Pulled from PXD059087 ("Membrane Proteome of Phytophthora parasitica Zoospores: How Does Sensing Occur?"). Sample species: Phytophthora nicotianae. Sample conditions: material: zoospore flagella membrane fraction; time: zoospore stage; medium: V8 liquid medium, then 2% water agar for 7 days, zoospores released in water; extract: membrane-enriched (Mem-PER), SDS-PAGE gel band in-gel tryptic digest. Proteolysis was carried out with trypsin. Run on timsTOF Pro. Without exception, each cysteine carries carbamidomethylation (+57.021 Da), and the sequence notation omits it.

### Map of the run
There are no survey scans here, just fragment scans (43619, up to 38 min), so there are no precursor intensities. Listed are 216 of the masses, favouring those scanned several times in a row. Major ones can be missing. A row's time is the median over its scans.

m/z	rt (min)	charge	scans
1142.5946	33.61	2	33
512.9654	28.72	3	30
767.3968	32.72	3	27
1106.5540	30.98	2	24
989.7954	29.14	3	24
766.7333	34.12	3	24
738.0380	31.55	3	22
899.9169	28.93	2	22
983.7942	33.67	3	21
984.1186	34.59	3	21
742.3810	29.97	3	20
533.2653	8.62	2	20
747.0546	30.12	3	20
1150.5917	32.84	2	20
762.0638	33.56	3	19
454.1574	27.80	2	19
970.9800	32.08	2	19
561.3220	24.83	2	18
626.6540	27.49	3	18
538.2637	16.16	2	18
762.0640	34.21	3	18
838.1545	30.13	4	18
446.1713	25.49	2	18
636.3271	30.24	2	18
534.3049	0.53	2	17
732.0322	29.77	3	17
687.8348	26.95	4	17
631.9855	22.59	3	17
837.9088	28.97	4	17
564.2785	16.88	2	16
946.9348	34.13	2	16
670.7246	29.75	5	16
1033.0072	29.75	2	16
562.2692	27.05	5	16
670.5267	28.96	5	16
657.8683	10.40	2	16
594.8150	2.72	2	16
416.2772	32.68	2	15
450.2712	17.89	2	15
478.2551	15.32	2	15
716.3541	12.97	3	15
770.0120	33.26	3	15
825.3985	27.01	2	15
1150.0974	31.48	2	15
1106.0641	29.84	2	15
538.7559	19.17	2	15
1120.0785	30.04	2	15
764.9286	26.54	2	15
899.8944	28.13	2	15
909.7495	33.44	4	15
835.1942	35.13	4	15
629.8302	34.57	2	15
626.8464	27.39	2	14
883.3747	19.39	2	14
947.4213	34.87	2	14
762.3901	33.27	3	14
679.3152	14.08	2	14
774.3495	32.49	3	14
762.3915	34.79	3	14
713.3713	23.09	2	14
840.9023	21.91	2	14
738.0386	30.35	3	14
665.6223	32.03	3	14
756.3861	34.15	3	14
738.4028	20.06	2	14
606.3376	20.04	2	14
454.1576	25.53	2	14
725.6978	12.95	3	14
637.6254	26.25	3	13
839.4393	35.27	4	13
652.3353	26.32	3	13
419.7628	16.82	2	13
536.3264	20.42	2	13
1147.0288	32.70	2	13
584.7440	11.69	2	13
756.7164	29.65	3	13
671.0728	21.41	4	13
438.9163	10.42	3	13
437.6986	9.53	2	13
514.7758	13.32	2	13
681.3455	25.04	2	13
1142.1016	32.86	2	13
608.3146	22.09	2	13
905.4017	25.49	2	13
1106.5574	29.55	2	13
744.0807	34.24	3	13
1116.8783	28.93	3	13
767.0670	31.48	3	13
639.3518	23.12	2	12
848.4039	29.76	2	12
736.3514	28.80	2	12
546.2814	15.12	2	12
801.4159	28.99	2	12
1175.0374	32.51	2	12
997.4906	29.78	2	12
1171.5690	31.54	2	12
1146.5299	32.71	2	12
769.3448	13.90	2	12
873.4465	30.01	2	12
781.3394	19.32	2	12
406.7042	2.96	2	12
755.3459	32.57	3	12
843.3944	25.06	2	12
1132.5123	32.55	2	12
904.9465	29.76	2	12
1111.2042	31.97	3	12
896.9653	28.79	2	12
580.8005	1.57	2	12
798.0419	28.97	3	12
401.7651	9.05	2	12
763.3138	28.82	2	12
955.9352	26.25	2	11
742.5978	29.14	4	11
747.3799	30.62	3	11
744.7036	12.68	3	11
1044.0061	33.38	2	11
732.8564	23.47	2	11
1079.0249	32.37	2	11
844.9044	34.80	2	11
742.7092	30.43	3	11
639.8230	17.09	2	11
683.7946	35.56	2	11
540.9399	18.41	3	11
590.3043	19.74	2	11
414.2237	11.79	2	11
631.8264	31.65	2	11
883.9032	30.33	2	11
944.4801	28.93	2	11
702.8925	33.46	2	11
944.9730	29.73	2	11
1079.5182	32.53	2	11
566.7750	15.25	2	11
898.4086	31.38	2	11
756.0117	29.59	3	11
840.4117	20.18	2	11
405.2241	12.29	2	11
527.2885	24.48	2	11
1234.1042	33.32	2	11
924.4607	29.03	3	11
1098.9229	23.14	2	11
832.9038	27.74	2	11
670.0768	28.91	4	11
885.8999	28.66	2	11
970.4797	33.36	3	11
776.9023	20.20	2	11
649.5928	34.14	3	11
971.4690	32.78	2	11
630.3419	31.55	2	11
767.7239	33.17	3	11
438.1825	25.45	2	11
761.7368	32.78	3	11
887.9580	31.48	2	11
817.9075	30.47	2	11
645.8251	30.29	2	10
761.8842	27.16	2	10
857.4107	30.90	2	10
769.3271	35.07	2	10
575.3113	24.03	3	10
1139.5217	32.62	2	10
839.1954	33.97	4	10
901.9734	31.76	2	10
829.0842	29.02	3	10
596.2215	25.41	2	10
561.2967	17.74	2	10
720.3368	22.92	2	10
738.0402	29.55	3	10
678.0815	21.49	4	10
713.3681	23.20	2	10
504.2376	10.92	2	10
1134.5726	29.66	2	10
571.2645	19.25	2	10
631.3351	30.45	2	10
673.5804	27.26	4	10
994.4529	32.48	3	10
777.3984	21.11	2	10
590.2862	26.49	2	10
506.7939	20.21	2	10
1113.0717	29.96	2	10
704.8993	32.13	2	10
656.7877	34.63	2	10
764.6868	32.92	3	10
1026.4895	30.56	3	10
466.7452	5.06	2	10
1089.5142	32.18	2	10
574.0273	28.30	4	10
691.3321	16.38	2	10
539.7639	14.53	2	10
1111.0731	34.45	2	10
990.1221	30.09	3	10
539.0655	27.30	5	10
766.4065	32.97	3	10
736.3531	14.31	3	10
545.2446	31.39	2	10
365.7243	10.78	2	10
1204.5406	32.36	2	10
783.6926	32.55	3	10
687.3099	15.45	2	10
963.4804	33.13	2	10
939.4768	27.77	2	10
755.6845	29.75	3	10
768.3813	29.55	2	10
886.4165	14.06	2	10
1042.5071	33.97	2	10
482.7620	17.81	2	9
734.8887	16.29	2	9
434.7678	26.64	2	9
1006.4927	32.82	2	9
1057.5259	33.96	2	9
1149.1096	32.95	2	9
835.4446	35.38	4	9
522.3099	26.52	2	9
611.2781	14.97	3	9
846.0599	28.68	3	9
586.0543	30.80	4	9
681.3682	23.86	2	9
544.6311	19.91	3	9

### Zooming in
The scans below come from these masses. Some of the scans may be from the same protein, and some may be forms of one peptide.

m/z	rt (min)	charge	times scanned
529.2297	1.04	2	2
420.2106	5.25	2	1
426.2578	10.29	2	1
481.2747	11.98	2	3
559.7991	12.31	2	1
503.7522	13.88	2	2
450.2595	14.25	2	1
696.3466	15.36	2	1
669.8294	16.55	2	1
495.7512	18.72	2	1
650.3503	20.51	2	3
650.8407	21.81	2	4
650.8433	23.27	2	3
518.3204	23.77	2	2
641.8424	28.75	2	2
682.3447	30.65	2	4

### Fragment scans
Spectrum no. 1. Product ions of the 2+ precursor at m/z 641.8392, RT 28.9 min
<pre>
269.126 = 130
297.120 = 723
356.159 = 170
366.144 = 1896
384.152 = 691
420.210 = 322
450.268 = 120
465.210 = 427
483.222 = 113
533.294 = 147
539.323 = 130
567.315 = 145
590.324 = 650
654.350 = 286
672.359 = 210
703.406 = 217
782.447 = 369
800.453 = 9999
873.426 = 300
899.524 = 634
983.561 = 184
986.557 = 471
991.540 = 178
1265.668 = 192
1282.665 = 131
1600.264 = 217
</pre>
Leading candidate: AN(-17.03)GASVPIGIDASK
Reliability: 0.70
Protein: 60S ribosomal protein L26-1 (AM587_10017501, A0A0W8C8N2), if the peptide is right
Annotated peaks:
<pre>
269.126 = 130 (a4)
297.120 = 723 (b4)
356.159 = 170 (a5)
366.144 = 1896 (b5-H2O)
384.152 = 691 (b5)
420.210 = 322 (y4)
450.268 = 120 (y9^2)
465.210 = 427 (b6-H2O)
483.222 = 113 (b6)
533.294 = 147 (y5)
539.323 = 130 (?)
567.315 = 145 (int. PIGIDA)
590.324 = 650 (y6)
654.350 = 286 (?)
672.359 = 210 (?)
703.406 = 217 (y7)
782.447 = 369 (y8-H2O)
800.453 = 9999 (y8)
873.426 = 300 (?)
899.524 = 634 (y9)
983.561 = 184 (?)
986.557 = 471 (y10)
991.540 = 178 (?)
1265.668 = 192 (?)
1282.665 = 131 (prec)
1600.264 = 217 (?)
</pre>

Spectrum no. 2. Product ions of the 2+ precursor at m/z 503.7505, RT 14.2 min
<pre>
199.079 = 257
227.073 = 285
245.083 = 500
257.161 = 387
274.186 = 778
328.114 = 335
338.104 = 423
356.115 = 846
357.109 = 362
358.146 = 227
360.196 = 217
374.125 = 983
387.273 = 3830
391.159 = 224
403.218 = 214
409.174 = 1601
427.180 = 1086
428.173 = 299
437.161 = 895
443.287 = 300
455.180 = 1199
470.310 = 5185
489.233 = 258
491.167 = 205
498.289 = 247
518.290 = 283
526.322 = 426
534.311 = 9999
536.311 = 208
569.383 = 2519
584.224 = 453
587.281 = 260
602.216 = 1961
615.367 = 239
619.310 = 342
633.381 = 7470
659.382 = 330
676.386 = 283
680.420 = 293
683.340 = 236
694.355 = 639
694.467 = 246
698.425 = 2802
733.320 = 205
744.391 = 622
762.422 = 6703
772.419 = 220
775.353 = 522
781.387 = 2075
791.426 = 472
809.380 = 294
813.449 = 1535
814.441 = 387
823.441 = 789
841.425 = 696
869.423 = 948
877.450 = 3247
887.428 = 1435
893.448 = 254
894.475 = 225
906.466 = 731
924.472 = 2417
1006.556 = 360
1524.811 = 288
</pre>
Leading candidate: EDEVM(+15.99)IVR
Reliability: 0.99
Protein: 60S ribosomal protein L26-1 (AM587_10017501, A0A0W8C8N2)
Annotated peaks:
<pre>
199.079 = 257 (?)
227.073 = 285 (?)
245.083 = 500 (b2)
257.161 = 387 (y2-NH3)
274.186 = 778 (y2)
328.114 = 335 (?)
338.104 = 423 (?)
356.115 = 846 (b3-H2O)
357.109 = 362 (?)
358.146 = 227 (?)
360.196 = 217 (int. VM(+15.99)I)
374.125 = 983 (b3)
387.273 = 3830 (y3)
391.159 = 224 (?)
403.218 = 214 (?)
409.174 = 1601 (?)
427.180 = 1086 (?)
428.173 = 299 (?)
437.161 = 895 (?)
443.287 = 300 (?)
455.180 = 1199 (b4-H2O)
470.310 = 5185 (y4-CH4SO)
489.233 = 258 (?)
491.167 = 205 (?)
498.289 = 247 (?)
518.290 = 283 (?)
526.322 = 426 (?)
534.311 = 9999 (y4)
536.311 = 208 (?)
569.383 = 2519 (y5-CH4SO)
584.224 = 453 (?)
587.281 = 260 (?)
602.216 = 1961 (b5-H2O)
615.367 = 239 (?)
619.310 = 342 (?)
633.381 = 7470 (y5)
659.382 = 330 (?)
676.386 = 283 (?)
680.420 = 293 (?)
683.340 = 236 (?)
694.355 = 639 (?)
694.467 = 246 (?)
698.425 = 2802 (y6-CH4SO)
733.320 = 205 (b6)
744.391 = 622 (?)
762.422 = 6703 (y6)
772.419 = 220 (?)
775.353 = 522 (?)
781.387 = 2075 (?)
791.426 = 472 (?)
809.380 = 294 (?)
813.449 = 1535 (y7-CH4SO)
814.441 = 387 (?)
823.441 = 789 (?)
841.425 = 696 (?)
869.423 = 948 (?)
877.450 = 3247 (y7)
887.428 = 1435 (?)
893.448 = 254 (?)
894.475 = 225 (?)
906.466 = 731 (?)
924.472 = 2417 (?)
1006.556 = 360 (?)
1524.811 = 288 (?)
</pre>

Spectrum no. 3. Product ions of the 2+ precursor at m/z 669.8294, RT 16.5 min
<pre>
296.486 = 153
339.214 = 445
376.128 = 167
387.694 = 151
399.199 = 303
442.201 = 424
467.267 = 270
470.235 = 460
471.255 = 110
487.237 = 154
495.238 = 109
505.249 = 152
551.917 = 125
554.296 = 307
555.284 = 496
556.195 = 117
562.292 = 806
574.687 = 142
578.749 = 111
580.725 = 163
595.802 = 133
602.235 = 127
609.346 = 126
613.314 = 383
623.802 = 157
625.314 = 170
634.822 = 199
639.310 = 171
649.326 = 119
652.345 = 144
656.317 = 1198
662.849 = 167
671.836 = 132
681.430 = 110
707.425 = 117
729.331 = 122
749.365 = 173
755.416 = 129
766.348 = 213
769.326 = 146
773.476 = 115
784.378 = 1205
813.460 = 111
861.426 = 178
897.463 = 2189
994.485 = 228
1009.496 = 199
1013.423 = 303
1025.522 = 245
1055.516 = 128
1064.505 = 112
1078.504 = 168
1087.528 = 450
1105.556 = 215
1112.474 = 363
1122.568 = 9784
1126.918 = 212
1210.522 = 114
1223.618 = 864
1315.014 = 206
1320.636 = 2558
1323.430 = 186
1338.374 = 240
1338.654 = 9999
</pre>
Leading candidate: DTPQLQWAHDK
Reliability: 0.99
Protein: Serine carboxypeptidase S28 (L915_19206, W2FTB1)
Annotated peaks:
<pre>
296.486 = 153 (?)
339.214 = 445 (?)
376.128 = 167 (?)
387.694 = 151 (?)
399.199 = 303 (y3)
442.201 = 424 (b4)
467.267 = 270 (int. PQLQ)
470.235 = 460 (y4)
471.255 = 110 (?)
487.237 = 154 (?)
495.238 = 109 (?)
505.249 = 152 (?)
551.917 = 125 (?)
554.296 = 307 (?)
555.284 = 496 (b5)
556.195 = 117 (?)
562.292 = 806 (?)
574.687 = 142 (?)
578.749 = 111 (?)
580.725 = 163 (?)
595.802 = 133 (?)
602.235 = 127 (?)
609.346 = 126 (?)
613.314 = 383 (?)
623.802 = 157 (?)
625.314 = 170 (?)
634.822 = 199 (?)
639.310 = 171 (?)
649.326 = 119 (?)
652.345 = 144 (?)
656.317 = 1198 (y5)
662.849 = 167 (?)
671.836 = 132 (?)
681.430 = 110 (?)
707.425 = 117 (?)
729.331 = 122 (?)
749.365 = 173 (?)
755.416 = 129 (?)
766.348 = 213 (?)
769.326 = 146 (?)
773.476 = 115 (?)
784.378 = 1205 (y6)
813.460 = 111 (?)
861.426 = 178 (?)
897.463 = 2189 (y7)
994.485 = 228 (?)
1009.496 = 199 (?)
1013.423 = 303 (?)
1025.522 = 245 (y8)
1055.516 = 128 (?)
1064.505 = 112 (?)
1078.504 = 168 (?)
1087.528 = 450 (?)
1105.556 = 215 (y9-NH3)
1112.474 = 363 (?)
1122.568 = 9784 (y9)
1126.918 = 212 (?)
1210.522 = 114 (?)
1223.618 = 864 (y10)
1315.014 = 206 (?)
1320.636 = 2558 (?)
1323.430 = 186 (?)
1338.374 = 240 (?)
1338.654 = 9999 (prec)
</pre>

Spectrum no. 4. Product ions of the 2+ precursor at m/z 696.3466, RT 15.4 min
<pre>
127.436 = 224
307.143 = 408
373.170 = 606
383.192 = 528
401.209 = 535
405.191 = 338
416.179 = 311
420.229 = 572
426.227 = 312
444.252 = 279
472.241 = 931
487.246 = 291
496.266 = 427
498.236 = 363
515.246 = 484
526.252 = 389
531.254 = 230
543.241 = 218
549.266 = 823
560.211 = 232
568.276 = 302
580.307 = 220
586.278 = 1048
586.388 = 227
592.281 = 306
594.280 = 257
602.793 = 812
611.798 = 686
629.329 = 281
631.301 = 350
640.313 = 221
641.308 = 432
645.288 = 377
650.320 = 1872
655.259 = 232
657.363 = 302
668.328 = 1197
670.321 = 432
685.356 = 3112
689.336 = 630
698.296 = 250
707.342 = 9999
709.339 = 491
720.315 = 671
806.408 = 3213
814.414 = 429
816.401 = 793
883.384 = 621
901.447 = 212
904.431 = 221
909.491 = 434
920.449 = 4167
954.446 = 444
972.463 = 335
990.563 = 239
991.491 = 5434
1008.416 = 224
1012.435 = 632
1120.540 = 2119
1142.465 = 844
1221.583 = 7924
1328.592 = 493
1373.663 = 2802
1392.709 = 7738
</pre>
Leading candidate: AVTEANVGTEICK
Reliability: 0.99
Protein: Serine carboxypeptidase S28 (L915_19206, W2FTB1)
Annotated peaks:
<pre>
127.436 = 224 (?)
307.143 = 408 (y2)
373.170 = 606 (?)
383.192 = 528 (b4-H2O)
401.209 = 535 (b4)
405.191 = 338 (?)
416.179 = 311 (int. TEAN)
420.229 = 572 (y3)
426.227 = 312 (?)
444.252 = 279 (?)
472.241 = 931 (b5)
487.246 = 291 (y9-H2O^2)
496.266 = 427 (?)
498.236 = 363 (?)
515.246 = 484 (?)
526.252 = 389 (?)
531.254 = 230 (y4-H2O)
543.241 = 218 (?)
549.266 = 823 (y4)
560.211 = 232 (?)
568.276 = 302 (b6-H2O)
580.307 = 220 (?)
586.278 = 1048 (b6)
586.388 = 227 (?)
592.281 = 306 (?)
594.280 = 257 (?)
602.793 = 812 (?)
611.798 = 686 (?)
629.329 = 281 (?)
631.301 = 350 (?)
640.313 = 221 (?)
641.308 = 432 (?)
645.288 = 377 (?)
650.320 = 1872 (y5)
655.259 = 232 (?)
657.363 = 302 (a7)
668.328 = 1197 (b7-NH3)
670.321 = 432 (?)
685.356 = 3112 (b7)
689.336 = 630 (y6-H2O)
698.296 = 250 (?)
707.342 = 9999 (y6)
709.339 = 491 (?)
720.315 = 671 (?)
806.408 = 3213 (y7)
814.414 = 429 (?)
816.401 = 793 (?)
883.384 = 621 (?)
901.447 = 212 (?)
904.431 = 221 (?)
909.491 = 434 (?)
920.449 = 4167 (y8)
954.446 = 444 (b10-H2O)
972.463 = 335 (b10)
990.563 = 239 (?)
991.491 = 5434 (y9)
1008.416 = 224 (?)
1012.435 = 632 (?)
1120.540 = 2119 (y10)
1142.465 = 844 (?)
1221.583 = 7924 (y11)
1328.592 = 493 (?)
1373.663 = 2802 (?)
1392.709 = 7738 (?)
</pre>

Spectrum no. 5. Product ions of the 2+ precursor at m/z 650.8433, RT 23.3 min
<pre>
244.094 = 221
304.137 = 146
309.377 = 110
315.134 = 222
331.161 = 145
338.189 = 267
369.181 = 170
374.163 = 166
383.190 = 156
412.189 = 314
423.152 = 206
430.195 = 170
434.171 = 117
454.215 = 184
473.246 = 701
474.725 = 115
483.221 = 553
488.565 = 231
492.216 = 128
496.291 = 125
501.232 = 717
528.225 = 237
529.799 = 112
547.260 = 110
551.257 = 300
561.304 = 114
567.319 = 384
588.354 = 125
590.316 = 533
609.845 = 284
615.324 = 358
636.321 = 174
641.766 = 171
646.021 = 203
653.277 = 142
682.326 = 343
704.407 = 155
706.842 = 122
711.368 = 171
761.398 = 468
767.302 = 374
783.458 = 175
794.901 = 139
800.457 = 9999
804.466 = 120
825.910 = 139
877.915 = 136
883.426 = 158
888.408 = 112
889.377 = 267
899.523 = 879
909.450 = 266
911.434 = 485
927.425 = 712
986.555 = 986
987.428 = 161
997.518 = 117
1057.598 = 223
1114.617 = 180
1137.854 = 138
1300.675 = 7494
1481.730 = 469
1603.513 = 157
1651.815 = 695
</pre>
Leading candidate: AN(+0.98)GASVPIGIDASK
Reliability: 0.99
Protein: 60S ribosomal protein L26-1 (AM587_10017501, A0A0W8C8N2)
Annotated peaks:
<pre>
244.094 = 221 (b3)
304.137 = 146 (?)
309.377 = 110 (?)
315.134 = 222 (b4)
331.161 = 145 (?)
338.189 = 267 (?)
369.181 = 170 (?)
374.163 = 166 (?)
383.190 = 156 (?)
412.189 = 314 (?)
423.152 = 206 (?)
430.195 = 170 (?)
434.171 = 117 (?)
454.215 = 184 (?)
473.246 = 701 (?)
474.725 = 115 (?)
483.221 = 553 (b6-H2O)
488.565 = 231 (?)
492.216 = 128 (?)
496.291 = 125 (?)
501.232 = 717 (b6)
528.225 = 237 (?)
529.799 = 112 (?)
547.260 = 110 (?)
551.257 = 300 (?)
561.304 = 114 (?)
567.319 = 384 (int. PIGIDA)
588.354 = 125 (?)
590.316 = 533 (y6)
609.845 = 284 (?)
615.324 = 358 (y13^2)
636.321 = 174 (?)
641.766 = 171 (?)
646.021 = 203 (?)
653.277 = 142 (?)
682.326 = 343 (?)
704.407 = 155 (?)
706.842 = 122 (?)
711.368 = 171 (b8)
761.398 = 468 (?)
767.302 = 374 (?)
783.458 = 175 (?)
794.901 = 139 (?)
800.457 = 9999 (y8)
804.466 = 120 (?)
825.910 = 139 (?)
877.915 = 136 (?)
883.426 = 158 (?)
888.408 = 112 (?)
889.377 = 267 (?)
899.523 = 879 (y9)
909.450 = 266 (?)
911.434 = 485 (?)
927.425 = 712 (?)
986.555 = 986 (y10)
987.428 = 161 (?)
997.518 = 117 (?)
1057.598 = 223 (y11)
1114.617 = 180 (y12)
1137.854 = 138 (?)
1300.675 = 7494 (prec)
1481.730 = 469 (?)
1603.513 = 157 (?)
1651.815 = 695 (?)
</pre>

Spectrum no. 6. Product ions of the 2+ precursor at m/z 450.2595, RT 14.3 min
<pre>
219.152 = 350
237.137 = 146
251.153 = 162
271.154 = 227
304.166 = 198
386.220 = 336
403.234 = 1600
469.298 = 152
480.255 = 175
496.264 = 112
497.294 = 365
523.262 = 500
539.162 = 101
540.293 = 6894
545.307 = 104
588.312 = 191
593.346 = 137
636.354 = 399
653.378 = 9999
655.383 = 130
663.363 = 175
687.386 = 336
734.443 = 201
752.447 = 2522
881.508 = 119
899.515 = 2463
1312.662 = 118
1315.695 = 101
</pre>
Leading candidate: FVIHVER
Reliability: 0.99
Protein: 60S ribosomal protein L26-1 (AM587_10017501, A0A0W8C8N2)
Annotated peaks:
<pre>
219.152 = 350 (a2)
237.137 = 146 (int. HV)
251.153 = 162 (int. IH)
271.154 = 227 (?)
304.166 = 198 (y2)
386.220 = 336 (?)
403.234 = 1600 (y3)
469.298 = 152 (a4)
480.255 = 175 (?)
496.264 = 112 (?)
497.294 = 365 (b4)
523.262 = 500 (y4-NH3)
539.162 = 101 (?)
540.293 = 6894 (y4)
545.307 = 104 (?)
588.312 = 191 (?)
593.346 = 137 (?)
636.354 = 399 (y5-NH3)
653.378 = 9999 (y5)
655.383 = 130 (?)
663.363 = 175 (?)
687.386 = 336 (?)
734.443 = 201 (y6-H2O)
752.447 = 2522 (y6)
881.508 = 119 (?)
899.515 = 2463 (prec)
1312.662 = 118 (?)
1315.695 = 101 (?)
</pre>

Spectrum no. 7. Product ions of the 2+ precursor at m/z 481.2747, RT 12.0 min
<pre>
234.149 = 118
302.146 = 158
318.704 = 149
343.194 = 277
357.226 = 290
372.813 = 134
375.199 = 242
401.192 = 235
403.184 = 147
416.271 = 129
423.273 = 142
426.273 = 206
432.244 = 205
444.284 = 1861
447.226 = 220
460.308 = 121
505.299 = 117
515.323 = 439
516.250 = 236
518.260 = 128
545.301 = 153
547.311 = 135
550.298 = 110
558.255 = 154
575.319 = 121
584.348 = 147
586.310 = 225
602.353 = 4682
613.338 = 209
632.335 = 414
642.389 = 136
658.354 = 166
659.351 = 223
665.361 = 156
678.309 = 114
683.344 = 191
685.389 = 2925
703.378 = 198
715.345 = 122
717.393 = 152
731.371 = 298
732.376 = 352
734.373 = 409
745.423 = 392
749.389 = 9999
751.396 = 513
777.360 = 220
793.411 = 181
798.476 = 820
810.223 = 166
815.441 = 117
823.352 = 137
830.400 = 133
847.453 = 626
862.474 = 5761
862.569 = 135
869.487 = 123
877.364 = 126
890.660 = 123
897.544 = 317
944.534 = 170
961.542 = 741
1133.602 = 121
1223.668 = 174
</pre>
Leading candidate: VLM(+15.99)SAPLSK
Reliability: 0.99
Protein: 60S ribosomal protein L26-1 (AM587_10017501, A0A0W8C8N2)
Annotated peaks:
<pre>
234.149 = 118 (y2)
302.146 = 158 (?)
318.704 = 149 (?)
343.194 = 277 (?)
357.226 = 290 (?)
372.813 = 134 (?)
375.199 = 242 (y7^2)
401.192 = 235 (?)
403.184 = 147 (?)
416.271 = 129 (?)
423.273 = 142 (?)
426.273 = 206 (y4-H2O)
432.244 = 205 (?)
444.284 = 1861 (y4)
447.226 = 220 (b4)
460.308 = 121 (?)
505.299 = 117 (?)
515.323 = 439 (y5)
516.250 = 236 (?)
518.260 = 128 (b5)
545.301 = 153 (?)
547.311 = 135 (?)
550.298 = 110 (?)
558.255 = 154 (?)
575.319 = 121 (?)
584.348 = 147 (y6-H2O)
586.310 = 225 (?)
602.353 = 4682 (y6)
613.338 = 209 (?)
632.335 = 414 (?)
642.389 = 136 (?)
658.354 = 166 (?)
659.351 = 223 (?)
665.361 = 156 (?)
678.309 = 114 (?)
683.344 = 191 (?)
685.389 = 2925 (y7-CH4SO)
703.378 = 198 (?)
715.345 = 122 (?)
717.393 = 152 (?)
731.371 = 298 (y7-H2O)
732.376 = 352 (?)
734.373 = 409 (?)
745.423 = 392 (?)
749.389 = 9999 (y7)
751.396 = 513 (?)
777.360 = 220 (?)
793.411 = 181 (?)
798.476 = 820 (y8-CH4SO)
810.223 = 166 (?)
815.441 = 117 (b8)
823.352 = 137 (?)
830.400 = 133 (?)
847.453 = 626 (?)
862.474 = 5761 (y8)
862.569 = 135 (?)
869.487 = 123 (?)
877.364 = 126 (?)
890.660 = 123 (?)
897.544 = 317 (?)
944.534 = 170 (?)
961.542 = 741 (prec)
1133.602 = 121 (?)
1223.668 = 174 (?)
</pre>

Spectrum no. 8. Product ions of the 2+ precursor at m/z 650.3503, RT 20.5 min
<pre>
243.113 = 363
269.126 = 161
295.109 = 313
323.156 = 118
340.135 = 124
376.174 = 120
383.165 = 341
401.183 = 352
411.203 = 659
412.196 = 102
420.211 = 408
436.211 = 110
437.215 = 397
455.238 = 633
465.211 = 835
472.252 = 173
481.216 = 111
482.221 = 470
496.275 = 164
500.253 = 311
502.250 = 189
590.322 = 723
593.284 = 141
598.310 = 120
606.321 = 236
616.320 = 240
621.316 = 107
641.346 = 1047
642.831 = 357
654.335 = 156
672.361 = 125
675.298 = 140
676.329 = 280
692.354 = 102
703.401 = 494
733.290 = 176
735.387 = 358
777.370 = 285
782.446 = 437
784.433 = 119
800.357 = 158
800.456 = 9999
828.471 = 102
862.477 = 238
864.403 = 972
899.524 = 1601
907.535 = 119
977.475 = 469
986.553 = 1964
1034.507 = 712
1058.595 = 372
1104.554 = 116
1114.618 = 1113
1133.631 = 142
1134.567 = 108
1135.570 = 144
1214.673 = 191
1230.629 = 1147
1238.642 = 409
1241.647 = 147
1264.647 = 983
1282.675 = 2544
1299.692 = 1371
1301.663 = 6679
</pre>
Relative to scan 5, this peptide measures about 0.99 Da lighter. Shared peaks include that scan's y6, y8, y9, y10 and y12. Shifted by that mass: scan 5's b3 to 243.113, b6 to 500.253.
Leading candidate: ANGASVPIGIDASK
Reliability: 0.99
Protein: 60S ribosomal protein L26-1 (AM587_10017501, A0A0W8C8N2)
Annotated peaks:
<pre>
243.113 = 363 (b3)
269.126 = 161 (?)
295.109 = 313 (?)
323.156 = 118 (?)
340.135 = 124 (?)
376.174 = 120 (?)
383.165 = 341 (b5-H2O)
401.183 = 352 (b5)
411.203 = 659 (?)
412.196 = 102 (?)
420.211 = 408 (y4)
436.211 = 110 (?)
437.215 = 397 (?)
455.238 = 633 (?)
465.211 = 835 (?)
472.252 = 173 (a6)
481.216 = 111 (?)
482.221 = 470 (?)
496.275 = 164 (?)
500.253 = 311 (b6)
502.250 = 189 (?)
590.322 = 723 (y6)
593.284 = 141 (?)
598.310 = 120 (?)
606.321 = 236 (y13-NH3^2)
616.320 = 240 (?)
621.316 = 107 (?)
641.346 = 1047 (prec-H2O^2)
642.831 = 357 (?)
654.335 = 156 (?)
672.361 = 125 (?)
675.298 = 140 (?)
676.329 = 280 (?)
692.354 = 102 (?)
703.401 = 494 (y7)
733.290 = 176 (?)
735.387 = 358 (?)
777.370 = 285 (?)
782.446 = 437 (y8-H2O)
784.433 = 119 (?)
800.357 = 158 (?)
800.456 = 9999 (y8)
828.471 = 102 (?)
862.477 = 238 (b10-H2O)
864.403 = 972 (?)
899.524 = 1601 (y9)
907.535 = 119 (?)
977.475 = 469 (?)
986.553 = 1964 (y10)
1034.507 = 712 (?)
1058.595 = 372 (?)
1104.554 = 116 (?)
1114.618 = 1113 (y12)
1133.631 = 142 (?)
1134.567 = 108 (?)
1135.570 = 144 (b13-H2O)
1214.673 = 191 (?)
1230.629 = 1147 (?)
1238.642 = 409 (?)
1241.647 = 147 (?)
1264.647 = 983 (?)
1282.675 = 2544 (?)
1299.692 = 1371 (prec)
1301.663 = 6679 (?)
</pre>
Probable co-eluting peptide: APVGLSTWNNSR, 2+, precursor 651.34. Ions: y6 = 777.370 | y7 = 864.403 | y9 = 1034.507 | y11 = 1230.629

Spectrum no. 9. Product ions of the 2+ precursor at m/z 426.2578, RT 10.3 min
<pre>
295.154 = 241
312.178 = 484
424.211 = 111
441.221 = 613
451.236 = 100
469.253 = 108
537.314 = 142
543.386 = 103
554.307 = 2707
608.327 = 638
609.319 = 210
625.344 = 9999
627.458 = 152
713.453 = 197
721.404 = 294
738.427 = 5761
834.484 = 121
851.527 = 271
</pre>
Leading candidate: ILALEHR
Reliability: 0.50
Competing matches: LLALEHR (0.50)
Protein: Serine carboxypeptidase S28 (L915_19206, W2FTB1)
Annotated peaks for the first candidate:
<pre>
295.154 = 241 (y2-NH3)
312.178 = 484 (y2)
424.211 = 111 (?)
441.221 = 613 (y3)
451.236 = 100 (?)
469.253 = 108 (?)
537.314 = 142 (?)
543.386 = 103 (?)
554.307 = 2707 (y4)
608.327 = 638 (?)
609.319 = 210 (?)
625.344 = 9999 (y5)
627.458 = 152 (?)
713.453 = 197 (?)
721.404 = 294 (y6-NH3)
738.427 = 5761 (y6)
834.484 = 121 (?)
851.527 = 271 (?)
</pre>

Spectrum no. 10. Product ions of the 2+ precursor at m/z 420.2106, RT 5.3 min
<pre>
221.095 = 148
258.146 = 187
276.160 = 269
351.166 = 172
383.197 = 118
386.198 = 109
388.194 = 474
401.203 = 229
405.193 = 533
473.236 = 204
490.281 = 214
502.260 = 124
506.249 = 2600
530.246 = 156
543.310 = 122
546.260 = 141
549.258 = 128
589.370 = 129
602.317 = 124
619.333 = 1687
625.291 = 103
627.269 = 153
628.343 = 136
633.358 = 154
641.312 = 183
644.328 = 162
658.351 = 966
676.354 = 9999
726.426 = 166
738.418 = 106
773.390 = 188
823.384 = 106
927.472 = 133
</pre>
Leading candidate: YGLTEEK
Reliability: 0.99
Protein: Serine carboxypeptidase S28 (L915_19206, W2FTB1)
Annotated peaks:
<pre>
221.095 = 148 (b2)
258.146 = 187 (y2-H2O)
276.160 = 269 (y2)
351.166 = 172 (?)
383.197 = 118 (?)
386.198 = 109 (?)
388.194 = 474 (?)
401.203 = 229 (int. GLTE)
405.193 = 533 (y3)
473.236 = 204 (?)
490.281 = 214 (?)
502.260 = 124 (?)
506.249 = 2600 (y4)
530.246 = 156 (?)
543.310 = 122 (?)
546.260 = 141 (b5-H2O)
549.258 = 128 (?)
589.370 = 129 (?)
602.317 = 124 (y5-NH3)
619.333 = 1687 (y5)
625.291 = 103 (?)
627.269 = 153 (?)
628.343 = 136 (?)
633.358 = 154 (?)
641.312 = 183 (?)
644.328 = 162 (?)
658.351 = 966 (y6-H2O)
676.354 = 9999 (y6)
726.426 = 166 (?)
738.418 = 106 (?)
773.390 = 188 (?)
823.384 = 106 (?)
927.472 = 133 (?)
</pre>

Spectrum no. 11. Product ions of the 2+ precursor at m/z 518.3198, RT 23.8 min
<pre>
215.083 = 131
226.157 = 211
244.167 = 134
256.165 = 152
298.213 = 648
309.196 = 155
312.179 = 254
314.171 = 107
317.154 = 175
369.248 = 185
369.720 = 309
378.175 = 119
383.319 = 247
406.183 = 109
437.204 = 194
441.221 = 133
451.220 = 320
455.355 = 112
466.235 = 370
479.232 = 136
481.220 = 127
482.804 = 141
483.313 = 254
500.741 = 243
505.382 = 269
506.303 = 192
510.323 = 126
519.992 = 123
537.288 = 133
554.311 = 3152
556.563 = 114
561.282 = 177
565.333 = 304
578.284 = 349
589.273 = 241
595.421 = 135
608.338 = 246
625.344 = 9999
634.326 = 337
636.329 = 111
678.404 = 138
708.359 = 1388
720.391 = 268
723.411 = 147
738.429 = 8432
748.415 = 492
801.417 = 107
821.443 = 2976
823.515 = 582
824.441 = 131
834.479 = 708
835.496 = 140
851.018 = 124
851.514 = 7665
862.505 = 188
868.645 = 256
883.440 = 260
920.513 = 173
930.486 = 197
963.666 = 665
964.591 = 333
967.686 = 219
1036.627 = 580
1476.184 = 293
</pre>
Leading candidate: ALLLALEHR
Reliability: 0.99
Protein: Serine carboxypeptidase S28 (L915_19206, W2FTB1)
Annotated peaks:
<pre>
215.083 = 131 (?)
226.157 = 211 (?)
244.167 = 134 (?)
256.165 = 152 (?)
298.213 = 648 (b3)
309.196 = 155 (?)
312.179 = 254 (y2)
314.171 = 107 (int. ALE)
317.154 = 175 (?)
369.248 = 185 (?)
369.720 = 309 (y6^2)
378.175 = 119 (?)
383.319 = 247 (?)
406.183 = 109 (?)
437.204 = 194 (?)
441.221 = 133 (y3)
451.220 = 320 (?)
455.355 = 112 (?)
466.235 = 370 (?)
479.232 = 136 (?)
481.220 = 127 (?)
482.804 = 141 (y8^2)
483.313 = 254 (?)
500.741 = 243 (?)
505.382 = 269 (?)
506.303 = 192 (?)
510.323 = 126 (?)
519.992 = 123 (?)
537.288 = 133 (y4-NH3)
554.311 = 3152 (y4)
556.563 = 114 (?)
561.282 = 177 (?)
565.333 = 304 (?)
578.284 = 349 (?)
589.273 = 241 (?)
595.421 = 135 (b6)
608.338 = 246 (?)
625.344 = 9999 (y5)
634.326 = 337 (?)
636.329 = 111 (?)
678.404 = 138 (?)
708.359 = 1388 (?)
720.391 = 268 (?)
723.411 = 147 (?)
738.429 = 8432 (y6)
748.415 = 492 (?)
801.417 = 107 (?)
821.443 = 2976 (?)
823.515 = 582 (?)
824.441 = 131 (?)
834.479 = 708 (y7-NH3)
835.496 = 140 (?)
851.018 = 124 (?)
851.514 = 7665 (y7)
862.505 = 188 (?)
868.645 = 256 (?)
883.440 = 260 (?)
920.513 = 173 (?)
930.486 = 197 (?)
963.666 = 665 (?)
964.591 = 333 (y8)
967.686 = 219 (?)
1036.627 = 580 (?)
1476.184 = 293 (?)
</pre>

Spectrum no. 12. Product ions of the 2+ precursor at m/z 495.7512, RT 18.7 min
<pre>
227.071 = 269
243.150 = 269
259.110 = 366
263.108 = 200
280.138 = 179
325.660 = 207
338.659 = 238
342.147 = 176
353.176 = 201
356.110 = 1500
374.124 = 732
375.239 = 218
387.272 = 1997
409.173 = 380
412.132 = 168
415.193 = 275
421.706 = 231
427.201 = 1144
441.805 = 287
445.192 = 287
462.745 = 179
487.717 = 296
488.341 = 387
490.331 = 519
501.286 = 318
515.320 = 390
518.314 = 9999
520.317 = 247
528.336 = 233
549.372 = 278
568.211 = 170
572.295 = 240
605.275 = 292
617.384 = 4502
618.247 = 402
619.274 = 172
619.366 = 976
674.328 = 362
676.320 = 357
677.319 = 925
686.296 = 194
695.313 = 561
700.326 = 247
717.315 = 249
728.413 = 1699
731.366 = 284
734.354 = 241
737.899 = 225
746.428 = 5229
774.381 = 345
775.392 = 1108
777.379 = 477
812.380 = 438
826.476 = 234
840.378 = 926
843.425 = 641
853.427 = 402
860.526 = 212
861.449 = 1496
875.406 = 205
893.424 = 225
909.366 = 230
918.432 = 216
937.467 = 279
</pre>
Against scan 2, this peptide measures about 16.00 Da lighter. Recurring here: that scan's b3 and y3. Moved by the same mass: that scan's b6 to 717.315, y4 to 518.314, y5 to 617.384, y6 to 746.428, y7 to 861.449.
Leading candidate: EDEVMIVR
Reliability: 0.99
Protein: 60S ribosomal protein L26-1 (AM587_10017501, A0A0W8C8N2)
Annotated peaks:
<pre>
227.071 = 269 (?)
243.150 = 269 (?)
259.110 = 366 (?)
263.108 = 200 (?)
280.138 = 179 (?)
325.660 = 207 (?)
338.659 = 238 (?)
342.147 = 176 (?)
353.176 = 201 (?)
356.110 = 1500 (b3-H2O)
374.124 = 732 (b3)
375.239 = 218 (?)
387.272 = 1997 (y3)
409.173 = 380 (?)
412.132 = 168 (?)
415.193 = 275 (?)
421.706 = 231 (?)
427.201 = 1144 (?)
441.805 = 287 (?)
445.192 = 287 (?)
462.745 = 179 (?)
487.717 = 296 (?)
488.341 = 387 (?)
490.331 = 519 (?)
501.286 = 318 (y4-NH3)
515.320 = 390 (?)
518.314 = 9999 (y4)
520.317 = 247 (?)
528.336 = 233 (?)
549.372 = 278 (?)
568.211 = 170 (?)
572.295 = 240 (?)
605.275 = 292 (?)
617.384 = 4502 (y5)
618.247 = 402 (?)
619.274 = 172 (?)
619.366 = 976 (?)
674.328 = 362 (?)
676.320 = 357 (?)
677.319 = 925 (?)
686.296 = 194 (?)
695.313 = 561 (?)
700.326 = 247 (?)
717.315 = 249 (b6)
728.413 = 1699 (y6-H2O)
731.366 = 284 (?)
734.354 = 241 (?)
737.899 = 225 (?)
746.428 = 5229 (y6)
774.381 = 345 (?)
775.392 = 1108 (?)
777.379 = 477 (?)
812.380 = 438 (?)
826.476 = 234 (?)
840.378 = 926 (?)
843.425 = 641 (?)
853.427 = 402 (?)
860.526 = 212 (?)
861.449 = 1496 (y7)
875.406 = 205 (?)
893.424 = 225 (?)
909.366 = 230 (?)
918.432 = 216 (?)
937.467 = 279 (?)
</pre>

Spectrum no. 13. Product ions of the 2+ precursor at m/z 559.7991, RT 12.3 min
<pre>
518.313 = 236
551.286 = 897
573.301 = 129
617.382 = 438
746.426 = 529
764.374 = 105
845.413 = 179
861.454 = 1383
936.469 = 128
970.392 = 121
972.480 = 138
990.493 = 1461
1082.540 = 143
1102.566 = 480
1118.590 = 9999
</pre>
Against scan 12, the neutral mass is about 128.10 Da heavier. Recurring here: that scan's y4, y5, y6 and y7. Moved by the same mass: scan 12's b6 to 845.413 (b7 here).
Leading candidate: KEDEVMIVR
Reliability: 0.99
Protein: 60S ribosomal protein L26-1 (AM587_10017501, A0A0W8C8N2)
Annotated peaks:
<pre>
518.313 = 236 (y4)
551.286 = 897 (prec-NH3^2)
573.301 = 129 (?)
617.382 = 438 (y5)
746.426 = 529 (y6)
764.374 = 105 (?)
845.413 = 179 (b7)
861.454 = 1383 (y7)
936.469 = 128 (?)
970.392 = 121 (?)
972.480 = 138 (y8-H2O)
990.493 = 1461 (y8)
1082.540 = 143 (?)
1102.566 = 480 (?)
1118.590 = 9999 (prec)
</pre>

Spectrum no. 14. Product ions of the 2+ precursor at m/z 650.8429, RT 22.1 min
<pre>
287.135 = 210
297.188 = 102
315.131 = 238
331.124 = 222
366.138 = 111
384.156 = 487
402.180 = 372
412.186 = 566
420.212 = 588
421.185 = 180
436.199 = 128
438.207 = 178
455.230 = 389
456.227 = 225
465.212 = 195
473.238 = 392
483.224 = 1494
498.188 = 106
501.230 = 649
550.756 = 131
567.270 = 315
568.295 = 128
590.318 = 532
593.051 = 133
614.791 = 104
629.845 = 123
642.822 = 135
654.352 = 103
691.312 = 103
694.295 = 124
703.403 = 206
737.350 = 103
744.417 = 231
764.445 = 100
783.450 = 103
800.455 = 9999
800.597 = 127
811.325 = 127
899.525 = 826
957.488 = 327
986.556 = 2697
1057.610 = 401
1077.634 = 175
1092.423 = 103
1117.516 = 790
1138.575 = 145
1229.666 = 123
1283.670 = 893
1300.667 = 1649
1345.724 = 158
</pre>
The same precursor as scan 5. Shared peaks include scan 5's b4, b6, y6, y8, y9 and y10.
Leading candidate: AN(+0.98)GASVPIGIDASK
Reliability: 0.85
Protein: 60S ribosomal protein L26-1 (AM587_10017501, A0A0W8C8N2)
Annotated peaks:
<pre>
287.135 = 210 (a4)
297.188 = 102 (?)
315.131 = 238 (b4)
331.124 = 222 (int. N(+0.98)GAS)
366.138 = 111 (?)
384.156 = 487 (b5-H2O)
402.180 = 372 (?)
412.186 = 566 (?)
420.212 = 588 (y4)
421.185 = 180 (?)
436.199 = 128 (?)
438.207 = 178 (?)
455.230 = 389 (?)
456.227 = 225 (?)
465.212 = 195 (?)
473.238 = 392 (a6)
483.224 = 1494 (b6-H2O)
498.188 = 106 (?)
501.230 = 649 (b6)
550.756 = 131 (?)
567.270 = 315 (?)
568.295 = 128 (?)
590.318 = 532 (y6)
593.051 = 133 (?)
614.791 = 104 (?)
629.845 = 123 (?)
642.822 = 135 (?)
654.352 = 103 (?)
691.312 = 103 (?)
694.295 = 124 (?)
703.403 = 206 (y7)
737.350 = 103 (?)
744.417 = 231 (?)
764.445 = 100 (?)
783.450 = 103 (?)
800.455 = 9999 (y8)
800.597 = 127 (?)
811.325 = 127 (?)
899.525 = 826 (y9)
957.488 = 327 (?)
986.556 = 2697 (y10)
1057.610 = 401 (?)
1077.634 = 175 (?)
1092.423 = 103 (?)
1117.516 = 790 (?)
1138.575 = 145 (?)
1229.666 = 123 (?)
1283.670 = 893 (?)
1300.667 = 1649 (?)
1345.724 = 158 (?)
</pre>

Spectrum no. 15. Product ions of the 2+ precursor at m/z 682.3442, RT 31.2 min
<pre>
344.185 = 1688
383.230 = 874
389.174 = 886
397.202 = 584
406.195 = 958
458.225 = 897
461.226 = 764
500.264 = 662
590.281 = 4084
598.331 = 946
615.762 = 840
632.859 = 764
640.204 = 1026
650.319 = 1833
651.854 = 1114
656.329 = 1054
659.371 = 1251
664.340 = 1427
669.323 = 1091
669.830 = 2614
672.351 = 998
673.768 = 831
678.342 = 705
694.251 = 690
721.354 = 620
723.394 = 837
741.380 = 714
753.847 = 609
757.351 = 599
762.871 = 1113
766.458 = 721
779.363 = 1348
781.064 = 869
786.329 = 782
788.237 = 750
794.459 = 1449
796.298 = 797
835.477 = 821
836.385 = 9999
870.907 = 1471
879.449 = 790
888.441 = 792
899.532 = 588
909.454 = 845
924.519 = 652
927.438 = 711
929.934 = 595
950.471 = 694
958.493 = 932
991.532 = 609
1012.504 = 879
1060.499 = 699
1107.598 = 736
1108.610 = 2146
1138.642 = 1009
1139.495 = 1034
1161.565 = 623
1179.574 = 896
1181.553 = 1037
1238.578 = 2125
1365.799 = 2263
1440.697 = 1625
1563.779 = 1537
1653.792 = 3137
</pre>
Leading candidate: AITELGELMDSGK
Reliability: 0.90
Protein: Serine carboxypeptidase S28 (L915_19206, W2FTB1)
Annotated peaks:
<pre>
344.185 = 1688 (int. ITE)
383.230 = 874 (?)
389.174 = 886 (?)
397.202 = 584 (?)
406.195 = 958 (y4)
458.225 = 897 (?)
461.226 = 764 (?)
500.264 = 662 (?)
590.281 = 4084 (y11^2)
598.331 = 946 (?)
615.762 = 840 (?)
632.859 = 764 (?)
640.204 = 1026 (?)
650.319 = 1833 (y6)
651.854 = 1114 (?)
656.329 = 1054 (?)
659.371 = 1251 (?)
664.340 = 1427 (?)
669.323 = 1091 (?)
669.830 = 2614 (?)
672.351 = 998 (?)
673.768 = 831 (?)
678.342 = 705 (?)
694.251 = 690 (?)
721.354 = 620 (?)
723.394 = 837 (?)
741.380 = 714 (?)
753.847 = 609 (?)
757.351 = 599 (?)
762.871 = 1113 (?)
766.458 = 721 (?)
779.363 = 1348 (y7)
781.064 = 869 (?)
786.329 = 782 (?)
788.237 = 750 (?)
794.459 = 1449 (?)
796.298 = 797 (?)
835.477 = 821 (?)
836.385 = 9999 (y8)
870.907 = 1471 (?)
879.449 = 790 (?)
888.441 = 792 (?)
899.532 = 588 (?)
909.454 = 845 (?)
924.519 = 652 (?)
927.438 = 711 (?)
929.934 = 595 (?)
950.471 = 694 (?)
958.493 = 932 (b9)
991.532 = 609 (?)
1012.504 = 879 (?)
1060.499 = 699 (y10-H2O)
1107.598 = 736 (?)
1108.610 = 2146 (?)
1138.642 = 1009 (?)
1139.495 = 1034 (?)
1161.565 = 623 (?)
1179.574 = 896 (?)
1181.553 = 1037 (?)
1238.578 = 2125 (?)
1365.799 = 2263 (?)
1440.697 = 1625 (?)
1563.779 = 1537 (?)
1653.792 = 3137 (?)
</pre>

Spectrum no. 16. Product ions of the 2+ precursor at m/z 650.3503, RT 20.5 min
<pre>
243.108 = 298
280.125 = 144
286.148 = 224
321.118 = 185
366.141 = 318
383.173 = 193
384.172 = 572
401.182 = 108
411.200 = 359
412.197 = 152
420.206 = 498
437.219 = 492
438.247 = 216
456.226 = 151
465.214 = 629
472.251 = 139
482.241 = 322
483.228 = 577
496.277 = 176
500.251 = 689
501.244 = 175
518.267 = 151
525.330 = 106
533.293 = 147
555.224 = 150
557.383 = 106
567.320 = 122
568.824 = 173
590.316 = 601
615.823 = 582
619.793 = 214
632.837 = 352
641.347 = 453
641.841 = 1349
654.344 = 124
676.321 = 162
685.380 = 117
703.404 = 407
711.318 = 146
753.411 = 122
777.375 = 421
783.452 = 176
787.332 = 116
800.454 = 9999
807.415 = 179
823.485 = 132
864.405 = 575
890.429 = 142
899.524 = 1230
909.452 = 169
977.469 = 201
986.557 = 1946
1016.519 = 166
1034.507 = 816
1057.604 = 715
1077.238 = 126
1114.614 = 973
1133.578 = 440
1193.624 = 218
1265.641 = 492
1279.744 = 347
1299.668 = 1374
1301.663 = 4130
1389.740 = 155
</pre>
Same precursor as scan 8 and at about the same time. Recurring here: that scan's b6, y4, y6, y7, y8, y9, y10 and y12.
Leading candidate: ANGASVPIGIDASK
Reliability: 0.99
Protein: 60S ribosomal protein L26-1 (AM587_10017501, A0A0W8C8N2)
Annotated peaks:
<pre>
243.108 = 298 (b3)
280.125 = 144 (?)
286.148 = 224 (?)
321.118 = 185 (?)
366.141 = 318 (?)
383.173 = 193 (b5-H2O)
384.172 = 572 (?)
401.182 = 108 (b5)
411.200 = 359 (?)
412.197 = 152 (?)
420.206 = 498 (y4)
437.219 = 492 (?)
438.247 = 216 (?)
456.226 = 151 (?)
465.214 = 629 (?)
472.251 = 139 (a6)
482.241 = 322 (b6-H2O)
483.228 = 577 (b6-NH3)
496.277 = 176 (int. PIGID)
500.251 = 689 (b6)
501.244 = 175 (?)
518.267 = 151 (?)
525.330 = 106 (?)
533.293 = 147 (y5)
555.224 = 150 (?)
557.383 = 106 (?)
567.320 = 122 (int. PIGIDA)
568.824 = 173 (?)
590.316 = 601 (y6)
615.823 = 582 (?)
619.793 = 214 (?)
632.837 = 352 (?)
641.347 = 453 (prec-H2O^2)
641.841 = 1349 (prec-NH3^2)
654.344 = 124 (?)
676.321 = 162 (?)
685.380 = 117 (y7-H2O)
703.404 = 407 (y7)
711.318 = 146 (?)
753.411 = 122 (?)
777.375 = 421 (?)
783.452 = 176 (?)
787.332 = 116 (?)
800.454 = 9999 (y8)
807.415 = 179 (?)
823.485 = 132 (?)
864.405 = 575 (?)
890.429 = 142 (?)
899.524 = 1230 (y9)
909.452 = 169 (?)
977.469 = 201 (?)
986.557 = 1946 (y10)
1016.519 = 166 (?)
1034.507 = 816 (?)
1057.604 = 715 (y11)
1077.238 = 126 (?)
1114.614 = 973 (y12)
1133.578 = 440 (?)
1193.624 = 218 (?)
1265.641 = 492 (?)
1279.744 = 347 (?)
1299.668 = 1374 (?)
1301.663 = 4130 (?)
1389.740 = 155 (?)
</pre>
Probable co-eluting peptide: APVGLSTWNNSR, 2+, precursor 651.34. Ions: y5 = 676.321 | y7 = 864.405 | y9 = 1034.507 | y10 = 1133.578

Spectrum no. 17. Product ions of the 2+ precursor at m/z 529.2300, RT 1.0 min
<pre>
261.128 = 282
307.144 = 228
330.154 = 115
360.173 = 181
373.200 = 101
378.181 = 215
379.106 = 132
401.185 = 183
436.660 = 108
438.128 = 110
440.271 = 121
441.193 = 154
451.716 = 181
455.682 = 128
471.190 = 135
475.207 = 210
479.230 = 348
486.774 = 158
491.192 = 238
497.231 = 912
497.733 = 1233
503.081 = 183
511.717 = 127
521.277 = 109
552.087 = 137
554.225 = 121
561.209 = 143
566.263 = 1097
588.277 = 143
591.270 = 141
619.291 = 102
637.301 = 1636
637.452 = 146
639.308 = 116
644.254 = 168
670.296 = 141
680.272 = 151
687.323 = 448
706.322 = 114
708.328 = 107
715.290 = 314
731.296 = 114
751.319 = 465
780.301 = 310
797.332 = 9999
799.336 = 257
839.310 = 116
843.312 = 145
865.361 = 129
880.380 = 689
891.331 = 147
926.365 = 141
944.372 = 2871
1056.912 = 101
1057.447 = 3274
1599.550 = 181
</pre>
Leading candidate: LM(+15.99)CASTACK
Reliability: 0.99
Protein: Elicitin (PARA1, P41801)
Annotated peaks:
<pre>
261.128 = 282 (b2)
307.144 = 228 (y2)
330.154 = 115 (?)
360.173 = 181 (y3-H2O)
373.200 = 101 (?)
378.181 = 215 (y3)
379.106 = 132 (?)
401.185 = 183 (?)
436.660 = 108 (?)
438.128 = 110 (?)
440.271 = 121 (?)
441.193 = 154 (?)
451.716 = 181 (?)
455.682 = 128 (?)
471.190 = 135 (?)
475.207 = 210 (?)
479.230 = 348 (y4)
486.774 = 158 (?)
491.192 = 238 (?)
497.231 = 912 (prec-CH4SO^2)
497.733 = 1233 (?)
503.081 = 183 (?)
511.717 = 127 (?)
521.277 = 109 (?)
552.087 = 137 (?)
554.225 = 121 (?)
561.209 = 143 (?)
566.263 = 1097 (y5)
588.277 = 143 (?)
591.270 = 141 (?)
619.291 = 102 (y6-H2O)
637.301 = 1636 (y6)
637.452 = 146 (?)
639.308 = 116 (?)
644.254 = 168 (?)
670.296 = 141 (?)
680.272 = 151 (b6)
687.323 = 448 (?)
706.322 = 114 (?)
708.328 = 107 (?)
715.290 = 314 (?)
731.296 = 114 (?)
751.319 = 465 (b7)
780.301 = 310 (y7-NH3)
797.332 = 9999 (y7)
799.336 = 257 (?)
839.310 = 116 (?)
843.312 = 145 (?)
865.361 = 129 (?)
880.380 = 689 (?)
891.331 = 147 (?)
926.365 = 141 (y8-H2O)
944.372 = 2871 (y8)
1056.912 = 101 (?)
1057.447 = 3274 (prec)
1599.550 = 181 (?)
</pre>

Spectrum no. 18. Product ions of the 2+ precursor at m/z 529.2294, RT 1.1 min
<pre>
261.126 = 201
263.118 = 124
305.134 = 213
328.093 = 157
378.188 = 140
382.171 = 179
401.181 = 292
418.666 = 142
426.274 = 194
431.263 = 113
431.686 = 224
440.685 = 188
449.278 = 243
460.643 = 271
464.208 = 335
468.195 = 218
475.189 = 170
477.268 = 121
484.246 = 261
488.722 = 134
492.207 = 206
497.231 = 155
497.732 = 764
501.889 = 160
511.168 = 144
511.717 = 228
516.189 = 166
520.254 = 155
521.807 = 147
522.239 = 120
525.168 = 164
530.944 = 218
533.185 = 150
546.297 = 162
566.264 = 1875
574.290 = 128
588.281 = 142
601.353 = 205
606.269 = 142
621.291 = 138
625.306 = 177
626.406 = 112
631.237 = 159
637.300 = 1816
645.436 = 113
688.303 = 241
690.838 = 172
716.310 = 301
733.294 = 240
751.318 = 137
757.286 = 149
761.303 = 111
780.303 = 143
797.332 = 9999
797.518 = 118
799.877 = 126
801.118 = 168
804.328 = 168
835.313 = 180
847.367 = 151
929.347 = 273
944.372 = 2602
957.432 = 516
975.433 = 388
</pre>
Same precursor as scan 17 and at about the same time. The peaks in common include that scan's b2, b7, y3, y5, y6, y7 and y8.
Leading candidate: LM(+15.99)CASTACK
Reliability: 0.99
Protein: Elicitin (PARA1, P41801)
Annotated peaks:
<pre>
261.126 = 201 (b2)
263.118 = 124 (?)
305.134 = 213 (?)
328.093 = 157 (?)
378.188 = 140 (y3)
382.171 = 179 (?)
401.181 = 292 (?)
418.666 = 142 (?)
426.274 = 194 (?)
431.263 = 113 (?)
431.686 = 224 (?)
440.685 = 188 (?)
449.278 = 243 (?)
460.643 = 271 (?)
464.208 = 335 (?)
468.195 = 218 (?)
475.189 = 170 (?)
477.268 = 121 (?)
484.246 = 261 (?)
488.722 = 134 (?)
492.207 = 206 (?)
497.231 = 155 (prec-CH4SO^2)
497.732 = 764 (?)
501.889 = 160 (?)
511.168 = 144 (?)
511.717 = 228 (?)
516.189 = 166 (?)
520.254 = 155 (?)
521.807 = 147 (?)
522.239 = 120 (?)
525.168 = 164 (?)
530.944 = 218 (?)
533.185 = 150 (?)
546.297 = 162 (?)
566.264 = 1875 (y5)
574.290 = 128 (?)
588.281 = 142 (?)
601.353 = 205 (?)
606.269 = 142 (?)
621.291 = 138 (?)
625.306 = 177 (?)
626.406 = 112 (?)
631.237 = 159 (?)
637.300 = 1816 (y6)
645.436 = 113 (?)
688.303 = 241 (?)
690.838 = 172 (?)
716.310 = 301 (?)
733.294 = 240 (b7-H2O)
751.318 = 137 (b7)
757.286 = 149 (?)
761.303 = 111 (?)
780.303 = 143 (y7-NH3)
797.332 = 9999 (y7)
797.518 = 118 (?)
799.877 = 126 (?)
801.118 = 168 (?)
804.328 = 168 (?)
835.313 = 180 (?)
847.367 = 151 (?)
929.347 = 273 (?)
944.372 = 2602 (y8)
957.432 = 516 (?)
975.433 = 388 (?)
</pre>

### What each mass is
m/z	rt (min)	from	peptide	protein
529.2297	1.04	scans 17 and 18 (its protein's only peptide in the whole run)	LM(+15.99)CASTACK	PARA1 (rests on one peptide)
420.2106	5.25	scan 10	YGLTEEK	Serine carboxypeptidase S28 (W2FTB1)
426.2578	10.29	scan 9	ILALEHR (I or L uncertain)	Serine carboxypeptidase S28 (W2FTB1)
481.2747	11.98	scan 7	VLM(+15.99)SAPLSK	60S ribosomal protein L26-1 (A0A0W8C8N2)
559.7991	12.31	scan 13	KEDEVMIVR	60S ribosomal protein L26-1 (A0A0W8C8N2)
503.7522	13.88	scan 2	EDEVM(+15.99)IVR	60S ribosomal protein L26-1 (A0A0W8C8N2)
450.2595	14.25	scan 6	FVIHVER	60S ribosomal protein L26-1 (A0A0W8C8N2)
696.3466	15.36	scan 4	AVTEANVGTEICK	Serine carboxypeptidase S28 (W2FTB1)
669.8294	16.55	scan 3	DTPQLQWAHDK	Serine carboxypeptidase S28 (W2FTB1)
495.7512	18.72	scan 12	EDEVMIVR	60S ribosomal protein L26-1 (A0A0W8C8N2)
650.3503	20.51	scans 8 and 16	ANGASVPIGIDASK	60S ribosomal protein L26-1 (A0A0W8C8N2)
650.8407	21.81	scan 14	AN(+0.98)GASVPIGIDASK	60S ribosomal protein L26-1 (A0A0W8C8N2)
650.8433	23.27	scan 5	AN(+0.98)GASVPIGIDASK	60S ribosomal protein L26-1 (A0A0W8C8N2)
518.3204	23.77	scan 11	ALLLALEHR	Serine carboxypeptidase S28 (W2FTB1)
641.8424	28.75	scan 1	AN(-17.03)GASVPIGIDASK (uncertain)	60S ribosomal protein L26-1 (A0A0W8C8N2), if the peptide is right
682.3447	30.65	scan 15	AITELGELMDSGK	Serine carboxypeptidase S28 (W2FTB1)

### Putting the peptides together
- Scans 2, 5, 6, 7, 8, 12, 13, 14 and 16: 5 peptides of 60S ribosomal protein L26-1 (AM587_10017501, A0A0W8C8N2). These scans cover residues 435-443, 458-466, 484-490 and 496-509 of its 551 residues. Scan 1 may belong here too.
- Scans 3, 4, 9, 10, 11 and 15: 6 peptides of Serine carboxypeptidase S28 (L915_19206, W2FTB1). These scans cover residues 132-140, 179-185, 251-263, 397-409 and 484-494 of its 526 residues.